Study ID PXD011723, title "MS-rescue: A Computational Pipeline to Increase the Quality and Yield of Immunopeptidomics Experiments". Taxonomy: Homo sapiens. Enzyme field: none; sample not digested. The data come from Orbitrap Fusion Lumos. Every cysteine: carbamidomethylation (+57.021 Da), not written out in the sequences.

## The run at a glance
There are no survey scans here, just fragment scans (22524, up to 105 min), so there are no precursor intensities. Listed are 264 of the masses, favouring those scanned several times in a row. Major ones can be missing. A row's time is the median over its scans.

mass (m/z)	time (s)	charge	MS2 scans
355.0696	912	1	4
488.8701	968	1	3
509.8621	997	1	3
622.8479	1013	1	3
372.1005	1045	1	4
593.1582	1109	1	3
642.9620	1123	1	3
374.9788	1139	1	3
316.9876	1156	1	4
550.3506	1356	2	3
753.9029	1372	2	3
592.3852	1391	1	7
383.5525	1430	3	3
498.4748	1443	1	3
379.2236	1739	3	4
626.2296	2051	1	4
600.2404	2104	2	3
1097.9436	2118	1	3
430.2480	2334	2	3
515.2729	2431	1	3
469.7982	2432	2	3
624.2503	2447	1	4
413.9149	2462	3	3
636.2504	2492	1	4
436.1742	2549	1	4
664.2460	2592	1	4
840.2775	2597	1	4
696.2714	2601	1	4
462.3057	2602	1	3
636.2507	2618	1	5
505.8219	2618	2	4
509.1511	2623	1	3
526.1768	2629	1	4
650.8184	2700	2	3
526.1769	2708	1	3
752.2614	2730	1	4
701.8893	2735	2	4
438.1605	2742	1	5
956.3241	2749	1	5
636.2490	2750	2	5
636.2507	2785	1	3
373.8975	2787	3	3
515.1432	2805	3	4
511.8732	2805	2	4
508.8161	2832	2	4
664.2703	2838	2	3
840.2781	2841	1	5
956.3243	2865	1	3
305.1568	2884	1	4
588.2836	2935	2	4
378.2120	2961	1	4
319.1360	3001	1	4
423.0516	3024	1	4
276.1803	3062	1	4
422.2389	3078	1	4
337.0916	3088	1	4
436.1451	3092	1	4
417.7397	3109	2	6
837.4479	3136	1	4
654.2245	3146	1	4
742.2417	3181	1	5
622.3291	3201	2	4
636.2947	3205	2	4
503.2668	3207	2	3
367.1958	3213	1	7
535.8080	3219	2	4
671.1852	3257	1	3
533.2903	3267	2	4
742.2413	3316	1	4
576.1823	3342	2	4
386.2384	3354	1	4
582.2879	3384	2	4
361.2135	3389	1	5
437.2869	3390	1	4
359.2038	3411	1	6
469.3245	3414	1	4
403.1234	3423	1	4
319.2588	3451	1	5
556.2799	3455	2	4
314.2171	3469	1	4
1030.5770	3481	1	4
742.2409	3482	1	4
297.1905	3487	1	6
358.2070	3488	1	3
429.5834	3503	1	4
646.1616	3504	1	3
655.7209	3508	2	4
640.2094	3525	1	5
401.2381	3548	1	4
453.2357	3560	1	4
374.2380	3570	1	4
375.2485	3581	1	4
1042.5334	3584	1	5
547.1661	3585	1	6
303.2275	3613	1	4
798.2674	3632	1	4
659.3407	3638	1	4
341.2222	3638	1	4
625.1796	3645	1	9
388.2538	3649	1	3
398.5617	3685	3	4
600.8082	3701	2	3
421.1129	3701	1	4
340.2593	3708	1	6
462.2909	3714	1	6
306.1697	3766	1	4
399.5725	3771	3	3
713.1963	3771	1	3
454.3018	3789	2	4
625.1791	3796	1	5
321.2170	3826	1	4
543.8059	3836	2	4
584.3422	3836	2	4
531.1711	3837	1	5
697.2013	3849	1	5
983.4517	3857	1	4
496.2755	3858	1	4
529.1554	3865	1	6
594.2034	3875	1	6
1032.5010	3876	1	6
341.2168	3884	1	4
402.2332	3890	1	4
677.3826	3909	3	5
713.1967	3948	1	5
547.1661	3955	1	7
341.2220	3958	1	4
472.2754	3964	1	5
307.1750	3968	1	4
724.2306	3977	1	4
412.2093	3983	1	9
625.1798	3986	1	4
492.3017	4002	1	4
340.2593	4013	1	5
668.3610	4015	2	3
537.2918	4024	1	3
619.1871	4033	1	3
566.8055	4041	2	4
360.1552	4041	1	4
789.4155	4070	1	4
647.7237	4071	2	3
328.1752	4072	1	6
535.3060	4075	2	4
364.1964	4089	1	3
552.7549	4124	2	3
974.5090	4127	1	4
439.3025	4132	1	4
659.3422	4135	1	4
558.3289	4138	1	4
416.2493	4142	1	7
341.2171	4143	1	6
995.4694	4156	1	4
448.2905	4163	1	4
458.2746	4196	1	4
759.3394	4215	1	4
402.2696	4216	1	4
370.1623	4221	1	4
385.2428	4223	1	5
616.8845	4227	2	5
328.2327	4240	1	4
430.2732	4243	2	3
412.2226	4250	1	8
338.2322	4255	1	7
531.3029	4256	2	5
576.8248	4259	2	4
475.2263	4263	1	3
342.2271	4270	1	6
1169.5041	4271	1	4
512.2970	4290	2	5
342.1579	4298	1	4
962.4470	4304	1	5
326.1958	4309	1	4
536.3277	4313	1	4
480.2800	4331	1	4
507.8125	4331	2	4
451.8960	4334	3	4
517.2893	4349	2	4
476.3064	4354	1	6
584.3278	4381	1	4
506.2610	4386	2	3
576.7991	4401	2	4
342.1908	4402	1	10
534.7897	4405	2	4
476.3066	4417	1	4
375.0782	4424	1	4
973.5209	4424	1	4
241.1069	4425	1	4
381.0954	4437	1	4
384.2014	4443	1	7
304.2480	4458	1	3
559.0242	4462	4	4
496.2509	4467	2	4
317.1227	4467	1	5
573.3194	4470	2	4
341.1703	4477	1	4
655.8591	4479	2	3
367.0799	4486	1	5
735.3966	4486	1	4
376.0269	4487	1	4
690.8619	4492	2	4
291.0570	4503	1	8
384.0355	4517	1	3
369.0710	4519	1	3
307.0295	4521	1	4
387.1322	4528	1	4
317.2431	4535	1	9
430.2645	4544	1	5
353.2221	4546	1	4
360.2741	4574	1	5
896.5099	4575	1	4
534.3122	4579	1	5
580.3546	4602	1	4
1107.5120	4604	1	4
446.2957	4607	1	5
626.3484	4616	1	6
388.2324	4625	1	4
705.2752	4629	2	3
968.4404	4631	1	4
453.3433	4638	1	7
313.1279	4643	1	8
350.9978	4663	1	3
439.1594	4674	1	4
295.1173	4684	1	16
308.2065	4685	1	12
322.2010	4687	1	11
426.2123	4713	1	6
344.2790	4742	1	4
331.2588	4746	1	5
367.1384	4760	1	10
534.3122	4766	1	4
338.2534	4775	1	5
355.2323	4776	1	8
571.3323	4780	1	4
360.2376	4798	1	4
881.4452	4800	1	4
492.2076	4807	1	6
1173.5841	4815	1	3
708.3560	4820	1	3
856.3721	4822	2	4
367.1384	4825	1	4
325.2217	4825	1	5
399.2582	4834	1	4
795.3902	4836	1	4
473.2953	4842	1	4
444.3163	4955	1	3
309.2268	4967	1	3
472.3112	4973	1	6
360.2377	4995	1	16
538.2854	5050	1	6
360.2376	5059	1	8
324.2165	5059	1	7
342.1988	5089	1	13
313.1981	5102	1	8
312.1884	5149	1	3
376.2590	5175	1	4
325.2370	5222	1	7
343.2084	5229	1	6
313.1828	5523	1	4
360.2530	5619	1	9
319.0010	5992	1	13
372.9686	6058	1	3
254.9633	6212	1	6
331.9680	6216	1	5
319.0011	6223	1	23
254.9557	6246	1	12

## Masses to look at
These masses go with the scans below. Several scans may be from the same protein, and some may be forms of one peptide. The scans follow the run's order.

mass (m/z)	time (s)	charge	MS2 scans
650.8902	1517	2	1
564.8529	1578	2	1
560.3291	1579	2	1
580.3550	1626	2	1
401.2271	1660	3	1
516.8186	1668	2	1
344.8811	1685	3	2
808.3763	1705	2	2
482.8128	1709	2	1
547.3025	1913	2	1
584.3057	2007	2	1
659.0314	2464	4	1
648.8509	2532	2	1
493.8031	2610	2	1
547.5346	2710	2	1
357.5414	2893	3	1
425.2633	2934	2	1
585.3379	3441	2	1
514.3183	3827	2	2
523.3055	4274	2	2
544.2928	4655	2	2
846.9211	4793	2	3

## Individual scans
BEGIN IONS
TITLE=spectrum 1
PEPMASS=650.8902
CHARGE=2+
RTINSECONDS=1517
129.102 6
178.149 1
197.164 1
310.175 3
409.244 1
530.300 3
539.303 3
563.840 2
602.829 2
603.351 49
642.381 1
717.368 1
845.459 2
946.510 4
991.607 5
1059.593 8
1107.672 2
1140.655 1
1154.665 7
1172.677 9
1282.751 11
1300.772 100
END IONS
Best candidate: KLLTKNGHVYK
Reliability: 99%
From: FACT complex subunit SSRP1 (SSRP1, Q08945)
Fragment annotation: 310.175 -> y2 +YK; 409.244 -> y3 +V; 717.368 -> y6 +NGH; 845.459 -> y7 +K; 946.510 -> y8 +T; 1059.593 -> y9 +L; 530.300 -> y9++; 1172.677 -> y10 +L; 991.607 -> b9; 1154.665 -> b10 +Y; 129.102 -> y1-H2O; 642.381 -> precursor-NH3++; 1300.772 -> precursor

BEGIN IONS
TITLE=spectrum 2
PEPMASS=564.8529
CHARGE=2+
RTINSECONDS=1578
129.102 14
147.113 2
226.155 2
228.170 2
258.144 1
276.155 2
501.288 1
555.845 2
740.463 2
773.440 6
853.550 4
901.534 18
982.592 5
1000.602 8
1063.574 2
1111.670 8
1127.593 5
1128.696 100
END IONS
Best candidate: KVKSSPLIEK
Reliability: 99%
From: CapZ-interacting protein (RCSD1, Q6JBY9)
Fragment annotation: 147.113 -> y1 +K; 276.155 -> y2 +E; 773.440 -> y7; 901.534 -> y8 +K; 1000.602 -> y9 +V; 228.170 -> b2 +KV; 740.463 -> b7; 853.550 -> b8 +I; 982.592 -> b9 +E; 129.102 -> y1-H2O; 258.144 -> y2-H2O; 555.845 -> precursor-H2O++; 1128.696 -> precursor

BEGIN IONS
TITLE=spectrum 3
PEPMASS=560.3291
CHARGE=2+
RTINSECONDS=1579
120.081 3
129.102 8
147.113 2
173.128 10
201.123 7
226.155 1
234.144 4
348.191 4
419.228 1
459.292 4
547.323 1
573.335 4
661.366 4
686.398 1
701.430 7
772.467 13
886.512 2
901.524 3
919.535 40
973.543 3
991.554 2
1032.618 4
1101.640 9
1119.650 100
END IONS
Best candidate: SLFAKNPKSK
Reliability: 99%
From: Splicing factor 3A subunit 3 (SF3A3, Q12874)
Fragment annotation: 147.113 -> y1 +K; 234.144 -> y2 +S; 459.292 -> y4 +PK; 573.335 -> y5 +N; 701.430 -> y6 +K; 772.467 -> y7 +A; 919.535 -> y8 +F; 1032.618 -> y9 +L; 201.123 -> b2 +SL; 348.191 -> b3 +F; 419.228 -> b4 +A; 547.323 -> b5 +K; 661.366 -> b6 +N; 886.512 -> b8 +PK; 973.543 -> b9 +S; 129.102 -> y1-H2O; 901.524 -> y8-H2O; 173.128 -> a2; 1119.650 -> precursor; 226.155 -> int PK; 120.081 -> F immonium

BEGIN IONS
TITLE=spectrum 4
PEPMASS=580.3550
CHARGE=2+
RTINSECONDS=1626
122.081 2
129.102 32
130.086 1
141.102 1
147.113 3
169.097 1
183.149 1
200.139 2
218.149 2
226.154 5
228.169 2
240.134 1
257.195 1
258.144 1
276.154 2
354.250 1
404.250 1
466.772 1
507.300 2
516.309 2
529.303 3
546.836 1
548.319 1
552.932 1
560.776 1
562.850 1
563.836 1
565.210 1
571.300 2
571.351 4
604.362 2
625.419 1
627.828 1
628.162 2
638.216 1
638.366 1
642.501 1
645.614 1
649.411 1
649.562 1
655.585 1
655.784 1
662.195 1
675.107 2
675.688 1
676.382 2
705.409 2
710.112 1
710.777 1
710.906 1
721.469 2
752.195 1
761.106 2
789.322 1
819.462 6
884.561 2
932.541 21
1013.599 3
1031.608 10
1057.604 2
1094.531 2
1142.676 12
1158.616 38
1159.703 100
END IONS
Best candidate: KVLNTSLKEK
Reliability: 99%
From: Gamma-interferon-inducible protein 16 (IFI16, Q16666)
Fragment annotation: 147.113 -> y1 +K; 276.154 -> y2 +E; 404.250 -> y3 +K; 604.362 -> y5 +SL; 705.409 -> y6 +T; 819.462 -> y7 +N; 932.541 -> y8 +L; 466.772 -> y8++; 1031.608 -> y9 +V; 516.309 -> y9++; 228.169 -> b2 +KV; 884.561 -> b8; 1013.599 -> b9 +E; 507.300 -> b9++; 129.102 -> y1-H2O; 130.086 -> y1-NH3; 258.144 -> y2-H2O; 571.351 -> precursor-H2O++; 1159.703 -> precursor

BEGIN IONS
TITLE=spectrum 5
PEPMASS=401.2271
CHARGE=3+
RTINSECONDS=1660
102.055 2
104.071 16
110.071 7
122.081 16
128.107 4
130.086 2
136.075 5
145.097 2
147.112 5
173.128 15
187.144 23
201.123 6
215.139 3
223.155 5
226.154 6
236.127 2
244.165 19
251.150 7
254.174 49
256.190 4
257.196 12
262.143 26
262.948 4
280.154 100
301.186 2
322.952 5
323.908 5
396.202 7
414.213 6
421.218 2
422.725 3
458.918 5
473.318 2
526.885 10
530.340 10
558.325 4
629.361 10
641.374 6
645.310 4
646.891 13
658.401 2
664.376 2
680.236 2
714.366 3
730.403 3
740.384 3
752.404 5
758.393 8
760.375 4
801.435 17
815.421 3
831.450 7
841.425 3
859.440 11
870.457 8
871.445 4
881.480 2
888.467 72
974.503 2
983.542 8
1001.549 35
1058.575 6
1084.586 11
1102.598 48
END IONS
Best candidate: VTISHRYTPK
Reliability: 99%
From: Bifunctional methylenetetrahydrofolate dehydrogenase/cyclohydrolase, mitochondrial (MTHFD2, P13995)
Fragment annotation: 147.112 -> y1 +K; 244.165 -> y2 +P; 664.376 -> y5 +RYT; 801.435 -> y6 +H; 888.467 -> y7 +S; 1001.549 -> y8 +I; 1102.598 -> y9 +T; 201.123 -> b2 +VT; 130.086 -> y1-NH3; 226.154 -> y2-H2O; 870.457 -> y7-H2O; 871.445 -> y7-NH3; 983.542 -> y8-H2O; 1084.586 -> y9-H2O; 173.128 -> a2; 421.218 -> int RYT; 110.071 -> H immonium; 136.075 -> Y immonium
Another precursor seems to contribute: HLYEQGGRLK (3+), giving 251.150 -> b2; 414.213 -> b3; 473.318 -> y4; 530.340 -> y5; 658.401 -> y6

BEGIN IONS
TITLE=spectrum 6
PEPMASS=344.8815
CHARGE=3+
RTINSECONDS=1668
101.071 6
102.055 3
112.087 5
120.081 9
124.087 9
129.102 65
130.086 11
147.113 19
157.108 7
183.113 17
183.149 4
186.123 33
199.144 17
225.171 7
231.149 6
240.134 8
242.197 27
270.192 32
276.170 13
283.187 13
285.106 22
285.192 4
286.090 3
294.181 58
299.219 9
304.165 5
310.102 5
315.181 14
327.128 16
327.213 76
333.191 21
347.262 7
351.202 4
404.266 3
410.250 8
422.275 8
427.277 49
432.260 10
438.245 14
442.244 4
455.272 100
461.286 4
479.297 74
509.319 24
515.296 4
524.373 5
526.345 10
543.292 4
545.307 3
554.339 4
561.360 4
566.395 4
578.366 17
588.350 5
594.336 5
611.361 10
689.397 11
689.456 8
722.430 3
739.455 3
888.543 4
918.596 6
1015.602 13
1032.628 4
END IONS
Best candidate: RIGQVGKFK
Reliability: 99%
From: 40S small subunit processome assembly factor 1 (FSAF1, Q8NDD1)
Fragment annotation: 147.113 -> y1 +K; 294.181 -> y2 +F; 422.275 -> y3 +K; 479.297 -> y4 +G; 578.366 -> y5 +V; 270.192 -> b2 +RI; 327.213 -> b3 +G; 455.272 -> b4 +Q; 554.339 -> b5 +V; 611.361 -> b6 +G; 739.455 -> b7 +K; 129.102 -> y1-H2O; 130.086 -> y1-NH3; 276.170 -> y2-H2O; 404.266 -> y3-H2O; 461.286 -> y4-H2O; 689.397 -> y6-NH3; 438.245 -> b4-NH3; 594.336 -> b6-NH3; 722.430 -> b7-NH3; 242.197 -> a2; 299.219 -> a3; 427.277 -> a4; 526.345 -> a5; 1032.628 -> precursor; 186.123 -> int GK; 285.192 -> int VGK; 333.191 -> int GKF; 432.260 -> int VGKF; 101.071 -> Q immonium; 112.087 -> R-NH3 immonium; 120.081 -> F immonium

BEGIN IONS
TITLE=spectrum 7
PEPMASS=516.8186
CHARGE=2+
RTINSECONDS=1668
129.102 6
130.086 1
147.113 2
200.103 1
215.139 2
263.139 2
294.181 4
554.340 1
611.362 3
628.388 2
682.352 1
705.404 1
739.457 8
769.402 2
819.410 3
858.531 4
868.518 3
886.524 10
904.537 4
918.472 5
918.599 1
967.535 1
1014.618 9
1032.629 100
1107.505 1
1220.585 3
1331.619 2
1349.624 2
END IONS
The same neutral mass as scan 6, in a different charge state and at about the same time. The peaks in common include scan 6's b5, b6, b7, y1 and y2.
Best candidate: RIGQVGKFK
Reliability: 99%
From: 40S small subunit processome assembly factor 1 (FSAF1, Q8NDD1)
Fragment annotation: 147.113 -> y1 +K; 294.181 -> y2 +F; 554.340 -> b5; 611.362 -> b6 +G; 739.457 -> b7 +K; 886.524 -> b8 +F; 129.102 -> y1-H2O; 130.086 -> y1-NH3; 868.518 -> b8-H2O; 858.531 -> a8; 1032.629 -> precursor

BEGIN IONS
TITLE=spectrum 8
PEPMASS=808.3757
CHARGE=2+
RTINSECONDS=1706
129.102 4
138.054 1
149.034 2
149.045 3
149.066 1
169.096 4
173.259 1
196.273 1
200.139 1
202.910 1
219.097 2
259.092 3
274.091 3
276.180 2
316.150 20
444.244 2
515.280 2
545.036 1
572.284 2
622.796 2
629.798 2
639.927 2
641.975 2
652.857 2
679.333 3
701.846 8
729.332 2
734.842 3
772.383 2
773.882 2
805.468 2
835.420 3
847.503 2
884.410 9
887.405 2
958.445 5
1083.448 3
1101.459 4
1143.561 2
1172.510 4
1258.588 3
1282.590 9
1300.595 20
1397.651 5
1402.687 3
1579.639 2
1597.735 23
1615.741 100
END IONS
Best candidate: EEVDGKADGAEAKPAE
Reliability: 99%
From: Myosin-9 (MYH9, P35579)
Fragment annotation: 219.097 -> y2 +AE; 316.150 -> y3 +P; 444.244 -> y4 +K; 515.280 -> y5 +A; 772.383 -> y8 +GAE; 887.405 -> y9 +D; 958.445 -> y10 +A; 1143.561 -> y12 +GK; 572.284 -> y12++; 1258.588 -> y13 +D; 629.798 -> y13++; 679.333 -> y14++ +V; 259.092 -> b2 +EE; 729.332 -> b7; 1101.459 -> b11; 1172.510 -> b12 +A; 1300.595 -> b13 +K; 1397.651 -> b14 +P; 734.842 -> b15++ +A; 1083.448 -> b11-H2O; 1282.590 -> b13-H2O; 1615.741 -> precursor

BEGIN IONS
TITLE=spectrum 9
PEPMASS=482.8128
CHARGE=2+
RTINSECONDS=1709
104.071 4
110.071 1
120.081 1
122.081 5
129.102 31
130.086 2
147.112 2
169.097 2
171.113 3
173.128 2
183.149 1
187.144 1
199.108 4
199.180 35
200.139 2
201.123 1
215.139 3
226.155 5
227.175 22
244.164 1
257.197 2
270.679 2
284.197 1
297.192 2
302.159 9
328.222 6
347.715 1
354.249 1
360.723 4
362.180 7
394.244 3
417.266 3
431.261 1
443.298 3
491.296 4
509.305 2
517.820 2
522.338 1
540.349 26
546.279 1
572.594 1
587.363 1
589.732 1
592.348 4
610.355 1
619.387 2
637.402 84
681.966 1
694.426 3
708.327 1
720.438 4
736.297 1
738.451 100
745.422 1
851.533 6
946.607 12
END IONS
Best candidate: IITPPPAKK
Reliability: 99%
From: Core histone macro-H2A.1 (MACROH2A1, O75367)
Fragment annotation: 147.112 -> y1 +K; 443.298 -> y4 +PAK; 540.349 -> y5 +P; 270.679 -> y5++; 637.402 -> y6 +P; 738.451 -> y7 +T; 851.533 -> y8 +I; 227.175 -> b2 +II; 328.222 -> b3 +T; 619.387 -> b6 +PPP; 129.102 -> y1-H2O; 130.086 -> y1-NH3; 257.197 -> y2-H2O; 720.438 -> y7-H2O; 360.723 -> y7-H2O++; 417.266 -> y8-H2O++; 199.180 -> a2; 169.097 -> int PA; 171.113 -> int TP-CO; 187.144 -> int IT-CO; 199.108 -> int TP; 200.139 -> int AK; 215.139 -> int IT; 297.192 -> int PAK; 394.244 -> int PPAK; 491.296 -> int PPPAK

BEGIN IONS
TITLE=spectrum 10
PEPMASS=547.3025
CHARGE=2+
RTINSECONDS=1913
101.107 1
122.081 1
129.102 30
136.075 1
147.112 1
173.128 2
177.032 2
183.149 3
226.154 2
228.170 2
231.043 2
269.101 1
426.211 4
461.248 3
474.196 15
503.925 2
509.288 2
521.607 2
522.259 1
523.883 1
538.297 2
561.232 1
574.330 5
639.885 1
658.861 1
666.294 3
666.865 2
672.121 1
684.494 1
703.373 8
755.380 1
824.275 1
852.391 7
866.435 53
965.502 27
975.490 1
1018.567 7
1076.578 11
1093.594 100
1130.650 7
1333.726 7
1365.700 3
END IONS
Best candidate: KVYELQASR
Reliability: 99%
From: Eukaryotic translation initiation factor 3 subunit L (EIF3L, Q9Y262)
Fragment annotation: 461.248 -> y4; 574.330 -> y5 +L; 703.373 -> y6 +E; 866.435 -> y7 +Y; 965.502 -> y8 +V; 228.170 -> b2 +KV; 101.107 -> a1; 538.297 -> precursor-H2O++; 1093.594 -> precursor; 136.075 -> Y immonium

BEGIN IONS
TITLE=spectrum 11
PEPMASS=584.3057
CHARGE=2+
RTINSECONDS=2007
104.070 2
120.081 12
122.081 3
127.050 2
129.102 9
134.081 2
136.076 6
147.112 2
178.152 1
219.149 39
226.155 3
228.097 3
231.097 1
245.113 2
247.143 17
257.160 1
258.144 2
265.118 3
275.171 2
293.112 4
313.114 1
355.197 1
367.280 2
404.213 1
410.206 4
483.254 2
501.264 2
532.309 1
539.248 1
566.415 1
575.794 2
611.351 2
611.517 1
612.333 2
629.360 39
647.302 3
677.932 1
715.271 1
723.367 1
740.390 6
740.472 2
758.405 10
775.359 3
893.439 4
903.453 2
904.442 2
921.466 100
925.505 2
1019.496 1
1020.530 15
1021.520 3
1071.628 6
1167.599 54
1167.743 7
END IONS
Best candidate: FVYEPKEQK
Reliability: 99%
From: Gamma-interferon-inducible protein 16 (IFI16, Q16666)
Fragment annotation: 147.112 -> y1 +K; 275.171 -> y2 +Q; 404.213 -> y3 +E; 532.309 -> y4 +K; 629.360 -> y5 +P; 758.405 -> y6 +E; 921.466 -> y7 +Y; 1020.530 -> y8 +V; 247.143 -> b2 +FV; 410.206 -> b3 +Y; 539.248 -> b4 +E; 893.439 -> b7 +PKE; 129.102 -> y1-H2O; 257.160 -> y2-H2O; 258.144 -> y2-NH3; 611.351 -> y5-H2O; 612.333 -> y5-NH3; 740.390 -> y6-H2O; 903.453 -> y7-H2O; 904.442 -> y7-NH3; 219.149 -> a2; 575.794 -> precursor-NH3++; 1167.599 -> precursor; 226.155 -> int PK; 265.118 -> int YE-CO; 293.112 -> int YE; 355.197 -> int EPK; 483.254 -> int PKEQ; 120.081 -> F immonium; 136.076 -> Y immonium

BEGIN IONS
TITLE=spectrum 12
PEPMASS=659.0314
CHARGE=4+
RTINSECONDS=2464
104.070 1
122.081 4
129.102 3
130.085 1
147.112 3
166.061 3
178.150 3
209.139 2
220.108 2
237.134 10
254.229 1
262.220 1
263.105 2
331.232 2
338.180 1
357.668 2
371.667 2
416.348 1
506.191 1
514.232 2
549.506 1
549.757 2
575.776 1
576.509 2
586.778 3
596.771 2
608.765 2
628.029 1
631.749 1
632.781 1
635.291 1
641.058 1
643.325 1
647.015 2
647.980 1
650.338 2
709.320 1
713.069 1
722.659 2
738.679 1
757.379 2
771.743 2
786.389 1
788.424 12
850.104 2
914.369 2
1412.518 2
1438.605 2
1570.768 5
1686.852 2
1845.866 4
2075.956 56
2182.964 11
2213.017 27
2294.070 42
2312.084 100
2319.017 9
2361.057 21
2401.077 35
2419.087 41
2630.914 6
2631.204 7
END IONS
Best candidate: unassigned

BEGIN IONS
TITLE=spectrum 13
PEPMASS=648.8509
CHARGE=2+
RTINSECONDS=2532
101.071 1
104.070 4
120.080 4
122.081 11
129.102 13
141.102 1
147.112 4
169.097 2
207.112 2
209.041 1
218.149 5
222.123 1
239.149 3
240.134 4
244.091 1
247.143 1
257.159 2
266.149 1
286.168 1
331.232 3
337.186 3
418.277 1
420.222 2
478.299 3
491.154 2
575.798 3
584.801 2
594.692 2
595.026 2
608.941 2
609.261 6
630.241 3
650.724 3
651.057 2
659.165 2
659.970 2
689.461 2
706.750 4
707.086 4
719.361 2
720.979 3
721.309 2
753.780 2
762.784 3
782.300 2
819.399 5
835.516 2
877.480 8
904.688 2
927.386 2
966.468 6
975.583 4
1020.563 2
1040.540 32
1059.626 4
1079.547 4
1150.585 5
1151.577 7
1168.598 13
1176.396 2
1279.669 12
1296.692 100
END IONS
Best candidate: KQYGNEVFLAK
Reliability: 99%
From: T-complex protein 1 subunit theta (CCT8, P50990)
Fragment annotation: 147.112 -> y1 +K; 218.149 -> y2 +A; 331.232 -> y3 +L; 478.299 -> y4 +F; 877.480 -> y8; 1040.540 -> y9 +Y; 1168.598 -> y10 +Q; 584.801 -> y10++; 257.159 -> b2 +KQ; 420.222 -> b3 +Y; 819.399 -> b7; 966.468 -> b8 +F; 1079.547 -> b9 +L; 1150.585 -> b10 +A; 575.798 -> b10++; 129.102 -> y1-H2O; 1151.577 -> y10-NH3; 239.149 -> b2-H2O; 240.134 -> b2-NH3; 1296.692 -> precursor; 101.071 -> Q immonium; 120.080 -> F immonium

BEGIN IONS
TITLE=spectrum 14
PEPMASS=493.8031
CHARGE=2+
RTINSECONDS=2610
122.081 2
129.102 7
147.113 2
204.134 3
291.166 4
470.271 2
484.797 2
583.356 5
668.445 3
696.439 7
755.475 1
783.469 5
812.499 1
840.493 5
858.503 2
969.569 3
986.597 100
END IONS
Best candidate: RLAELLSGK
Reliability: 98%
From: Calpain-15 (CAPN15, O75808)
Fragment annotation: 147.113 -> y1 +K; 204.134 -> y2 +G; 291.166 -> y3 +S; 470.271 -> b4; 583.356 -> b5 +L; 696.439 -> b6 +L; 783.469 -> b7 +S; 840.493 -> b8 +G; 129.102 -> y1-H2O; 668.445 -> a6; 755.475 -> a7; 812.499 -> a8; 484.797 -> precursor-H2O++; 986.597 -> precursor

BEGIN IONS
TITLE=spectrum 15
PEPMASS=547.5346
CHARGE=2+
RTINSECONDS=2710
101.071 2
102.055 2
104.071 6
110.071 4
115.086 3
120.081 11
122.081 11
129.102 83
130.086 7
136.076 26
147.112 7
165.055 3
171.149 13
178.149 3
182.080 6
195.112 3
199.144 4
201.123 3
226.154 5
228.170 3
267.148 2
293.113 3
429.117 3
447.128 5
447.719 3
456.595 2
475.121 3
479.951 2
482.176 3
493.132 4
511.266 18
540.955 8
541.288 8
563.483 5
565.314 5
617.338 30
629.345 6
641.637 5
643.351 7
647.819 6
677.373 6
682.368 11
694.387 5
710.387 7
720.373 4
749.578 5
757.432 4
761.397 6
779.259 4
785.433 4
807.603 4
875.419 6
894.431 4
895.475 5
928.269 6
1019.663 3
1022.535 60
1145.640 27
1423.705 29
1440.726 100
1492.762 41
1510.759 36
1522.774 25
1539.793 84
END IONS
Best candidate: unknown

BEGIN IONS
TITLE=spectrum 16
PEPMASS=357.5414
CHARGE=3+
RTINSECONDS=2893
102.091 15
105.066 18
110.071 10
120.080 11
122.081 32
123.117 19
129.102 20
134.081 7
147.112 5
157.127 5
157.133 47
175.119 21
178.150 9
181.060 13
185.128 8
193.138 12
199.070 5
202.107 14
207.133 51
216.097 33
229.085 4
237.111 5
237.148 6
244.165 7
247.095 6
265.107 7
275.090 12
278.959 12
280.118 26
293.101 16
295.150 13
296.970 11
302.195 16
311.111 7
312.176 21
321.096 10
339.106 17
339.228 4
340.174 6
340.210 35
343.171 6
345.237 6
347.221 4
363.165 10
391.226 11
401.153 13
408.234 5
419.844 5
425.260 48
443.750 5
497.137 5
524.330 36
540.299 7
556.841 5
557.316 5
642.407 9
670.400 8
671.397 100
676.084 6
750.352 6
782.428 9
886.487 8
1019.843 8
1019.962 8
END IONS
Best candidate: ALSQFVIHR
Reliability: 99%
From: Probable phospholipid-transporting ATPase IIA (ATP9A, O75110)
Fragment annotation: 175.119 -> y1 +R; 312.176 -> y2 +H; 425.260 -> y3 +I; 524.330 -> y4 +V; 671.397 -> y5 +F; 886.487 -> y7 +SQ; 443.750 -> y7++; 185.128 -> b2 +AL; 295.150 -> y2-NH3; 408.234 -> y3-NH3; 782.428 -> y6-NH3; 157.133 -> a2; 244.165 -> a3; 363.165 -> int SQF; 110.071 -> H immonium; 120.080 -> F immonium

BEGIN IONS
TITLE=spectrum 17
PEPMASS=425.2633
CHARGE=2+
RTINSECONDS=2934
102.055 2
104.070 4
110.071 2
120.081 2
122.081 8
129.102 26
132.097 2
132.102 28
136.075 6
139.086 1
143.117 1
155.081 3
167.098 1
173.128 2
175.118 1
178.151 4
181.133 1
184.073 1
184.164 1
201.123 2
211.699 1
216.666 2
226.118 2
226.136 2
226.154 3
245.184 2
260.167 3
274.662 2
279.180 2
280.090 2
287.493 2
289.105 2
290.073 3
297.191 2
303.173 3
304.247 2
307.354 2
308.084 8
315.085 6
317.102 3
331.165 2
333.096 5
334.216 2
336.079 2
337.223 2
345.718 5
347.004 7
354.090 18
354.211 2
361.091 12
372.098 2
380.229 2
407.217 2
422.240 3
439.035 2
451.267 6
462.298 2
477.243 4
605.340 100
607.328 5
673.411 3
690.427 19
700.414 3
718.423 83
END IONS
Best candidate: KPAGPPGIL
Reliability: 99%
From: Myosin-9 (MYH9, P35579)
Fragment annotation: 132.102 -> y1 +L; 245.184 -> y2 +I; 226.154 -> b2 +KP; 297.191 -> b3 +A; 354.211 -> b4 +G; 451.267 -> b5 +P; 226.136 -> b5++; 274.662 -> b6++ +P; 605.340 -> b7 +G; 303.173 -> b7++; 718.423 -> b8 +I; 279.180 -> b3-H2O; 700.414 -> b8-H2O; 690.427 -> a8; 155.081 -> int GP; 226.118 -> int PAG; 477.243 -> int PAGPPG

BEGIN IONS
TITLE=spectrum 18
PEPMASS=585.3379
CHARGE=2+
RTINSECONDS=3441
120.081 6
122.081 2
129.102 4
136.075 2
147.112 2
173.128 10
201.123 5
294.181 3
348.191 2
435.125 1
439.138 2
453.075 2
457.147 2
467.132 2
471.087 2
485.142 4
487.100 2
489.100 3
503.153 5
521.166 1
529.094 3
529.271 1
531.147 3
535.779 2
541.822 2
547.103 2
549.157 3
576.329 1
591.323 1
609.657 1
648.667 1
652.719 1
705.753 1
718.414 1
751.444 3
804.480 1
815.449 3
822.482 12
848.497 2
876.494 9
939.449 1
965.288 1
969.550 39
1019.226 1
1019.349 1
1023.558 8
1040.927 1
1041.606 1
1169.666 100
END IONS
Best candidate: SLFASRTLFK
Reliability: 99%
From: Nuclear pore complex protein Nup205 (NUP205, Q92621)
Fragment annotation: 147.112 -> y1 +K; 294.181 -> y2 +F; 751.444 -> y6; 822.482 -> y7 +A; 969.550 -> y8 +F; 541.822 -> y9++ +L; 201.123 -> b2 +SL; 348.191 -> b3 +F; 876.494 -> b8; 1023.558 -> b9 +F; 129.102 -> y1-H2O; 804.480 -> y7-H2O; 173.128 -> a2; 848.497 -> a8; 576.329 -> precursor-H2O++; 1169.666 -> precursor; 120.081 -> F immonium

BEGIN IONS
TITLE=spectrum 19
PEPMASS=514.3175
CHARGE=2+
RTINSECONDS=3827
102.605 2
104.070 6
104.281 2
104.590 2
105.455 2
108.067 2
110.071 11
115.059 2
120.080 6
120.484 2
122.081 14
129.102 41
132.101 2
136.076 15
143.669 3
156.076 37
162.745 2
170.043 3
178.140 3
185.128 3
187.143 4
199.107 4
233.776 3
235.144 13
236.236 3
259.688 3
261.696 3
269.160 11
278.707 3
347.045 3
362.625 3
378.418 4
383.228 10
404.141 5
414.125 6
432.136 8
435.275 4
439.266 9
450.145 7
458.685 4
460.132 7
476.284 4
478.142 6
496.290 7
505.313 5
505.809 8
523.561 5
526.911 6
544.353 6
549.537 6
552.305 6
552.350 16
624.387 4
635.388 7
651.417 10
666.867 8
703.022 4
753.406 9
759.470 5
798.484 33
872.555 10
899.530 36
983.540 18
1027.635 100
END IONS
Best candidate: KTFVLGLLH
Reliability: 99%
From: Ubiquitin carboxyl-terminal hydrolase 38 (USP38, Q8NB14)
Fragment annotation: 156.076 -> y1 +H; 269.160 -> y2 +L; 439.266 -> y4 +GL; 552.350 -> y5 +L; 651.417 -> y6 +V; 798.484 -> y7 +F; 899.530 -> y8 +T; 476.284 -> b4; 759.470 -> b7 +LGL; 872.555 -> b8 +L; 505.313 -> precursor-H2O++; 505.809 -> precursor-NH3++; 110.071 -> H immonium; 120.080 -> F immonium

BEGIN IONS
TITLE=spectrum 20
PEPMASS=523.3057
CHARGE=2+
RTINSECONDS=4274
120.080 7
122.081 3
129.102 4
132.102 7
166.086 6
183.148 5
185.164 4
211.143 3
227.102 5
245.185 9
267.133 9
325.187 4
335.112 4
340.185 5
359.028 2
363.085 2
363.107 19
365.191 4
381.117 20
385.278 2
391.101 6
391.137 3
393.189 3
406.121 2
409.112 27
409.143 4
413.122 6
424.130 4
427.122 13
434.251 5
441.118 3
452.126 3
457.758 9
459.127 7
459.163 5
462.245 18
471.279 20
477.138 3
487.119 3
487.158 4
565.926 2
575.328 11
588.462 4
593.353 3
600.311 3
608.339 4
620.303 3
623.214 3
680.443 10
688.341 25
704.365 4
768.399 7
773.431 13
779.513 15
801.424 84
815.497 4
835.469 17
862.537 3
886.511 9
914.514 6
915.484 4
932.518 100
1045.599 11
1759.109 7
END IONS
Best candidate: LPNIHPELL
Reliability: 99%
From: Core histone macro-H2A.1 (MACROH2A1, O75367)
Fragment annotation: 132.102 -> y1 +L; 245.185 -> y2 +L; 471.279 -> y4 +PE; 608.339 -> y5 +H; 835.469 -> y7 +NI; 932.518 -> y8 +P; 211.143 -> b2 +LP; 325.187 -> b3 +N; 575.328 -> b5 +IH; 801.424 -> b7 +PE; 914.514 -> b8 +L; 457.758 -> b8++; 915.484 -> y8-NH3; 183.148 -> a2; 773.431 -> a7; 886.511 -> a8; 1045.599 -> precursor; 227.102 -> int PE; 340.185 -> int PEL; 365.191 -> int NIH; 462.245 -> int PNIH; 688.341 -> int PNIHPE

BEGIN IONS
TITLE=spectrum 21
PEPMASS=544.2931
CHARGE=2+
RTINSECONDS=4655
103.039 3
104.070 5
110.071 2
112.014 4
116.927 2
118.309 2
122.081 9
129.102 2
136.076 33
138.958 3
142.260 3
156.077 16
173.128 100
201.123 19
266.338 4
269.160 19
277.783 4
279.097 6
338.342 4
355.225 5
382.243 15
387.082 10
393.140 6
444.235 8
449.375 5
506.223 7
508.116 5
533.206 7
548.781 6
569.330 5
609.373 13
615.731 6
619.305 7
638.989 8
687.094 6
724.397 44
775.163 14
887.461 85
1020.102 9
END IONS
Best candidate: SLYDNILLH
Reliability: 99%
From: Lysosomal-trafficking regulator (LYST, Q99698)
Fragment annotation: 156.077 -> y1 +H; 269.160 -> y2 +L; 382.243 -> y3 +L; 609.373 -> y5 +NI; 724.397 -> y6 +D; 887.461 -> y7 +Y; 444.235 -> y7++; 201.123 -> b2 +SL; 173.128 -> a2; 279.097 -> int YD; 393.140 -> int YDN; 506.223 -> int LYDN; 110.071 -> H immonium; 136.076 -> Y immonium

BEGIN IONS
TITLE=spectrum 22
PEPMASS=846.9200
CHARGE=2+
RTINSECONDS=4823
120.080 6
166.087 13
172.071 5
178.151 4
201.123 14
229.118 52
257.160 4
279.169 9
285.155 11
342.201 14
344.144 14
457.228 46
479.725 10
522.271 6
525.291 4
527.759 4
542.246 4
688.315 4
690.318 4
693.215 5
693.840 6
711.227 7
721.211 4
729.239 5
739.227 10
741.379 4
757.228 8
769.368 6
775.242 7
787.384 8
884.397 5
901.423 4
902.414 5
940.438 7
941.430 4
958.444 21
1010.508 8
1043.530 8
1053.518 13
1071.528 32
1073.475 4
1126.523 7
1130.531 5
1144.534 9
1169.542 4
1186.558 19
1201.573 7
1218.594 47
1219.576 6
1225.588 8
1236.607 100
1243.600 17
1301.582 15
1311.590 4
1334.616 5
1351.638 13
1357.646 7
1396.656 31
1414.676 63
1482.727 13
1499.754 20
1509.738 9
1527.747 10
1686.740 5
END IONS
Best candidate: no peptide assigned

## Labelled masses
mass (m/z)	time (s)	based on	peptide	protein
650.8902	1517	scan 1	KLLTKNGHVYK	SSRP1
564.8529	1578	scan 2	KVKSSPLIEK	RCSD1
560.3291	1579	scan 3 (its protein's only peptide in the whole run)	SLFAKNPKSK	SF3A3 (rests on one peptide)
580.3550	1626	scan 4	KVLNTSLKEK	IFI16
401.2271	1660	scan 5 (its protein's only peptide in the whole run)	VTISHRYTPK	MTHFD2 (rests on one peptide)
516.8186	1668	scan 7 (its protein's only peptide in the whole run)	RIGQVGKFK	FSAF1 (rests on one peptide)
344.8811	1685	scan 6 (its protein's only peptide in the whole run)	RIGQVGKFK	FSAF1 (rests on one peptide)
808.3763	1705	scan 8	EEVDGKADGAEAKPAE	MYH9
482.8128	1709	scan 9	IITPPPAKK	MACROH2A1
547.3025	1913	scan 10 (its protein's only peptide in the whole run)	KVYELQASR	EIF3L (rests on one peptide)
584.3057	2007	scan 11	FVYEPKEQK	IFI16
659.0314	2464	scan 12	unknown	-
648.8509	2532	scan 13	KQYGNEVFLAK	CCT8
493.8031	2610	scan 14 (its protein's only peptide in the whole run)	RLAELLSGK	CAPN15 (rests on one peptide)
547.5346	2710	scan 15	unknown	-
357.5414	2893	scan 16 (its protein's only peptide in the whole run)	ALSQFVIHR	ATP9A (rests on one peptide)
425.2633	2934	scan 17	KPAGPPGIL	MYH9
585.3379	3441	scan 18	SLFASRTLFK	NUP205
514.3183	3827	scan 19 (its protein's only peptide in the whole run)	KTFVLGLLH	USP38 (rests on one peptide)
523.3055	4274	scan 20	LPNIHPELL	MACROH2A1
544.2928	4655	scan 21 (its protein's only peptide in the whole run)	SLYDNILLH	LYST (rests on one peptide)
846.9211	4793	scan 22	unknown	-

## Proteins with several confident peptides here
- Scans 4 and 11: 2 peptides of Gamma-interferon-inducible protein 16 (IFI16, Q16666). These scans cover residues 243-252 and 589-597 of its 785 residues.
- Scans 8 and 17: 2 peptides of Myosin-9 (MYH9, P35579). These scans cover residues 517-525 and 1945-1960 of its 1960 residues.
- Scans 9 and 20: 2 peptides of Core histone macro-H2A.1 (MACROH2A1, O75367). These scans cover residues 106-114 and 127-135 of its 369 residues.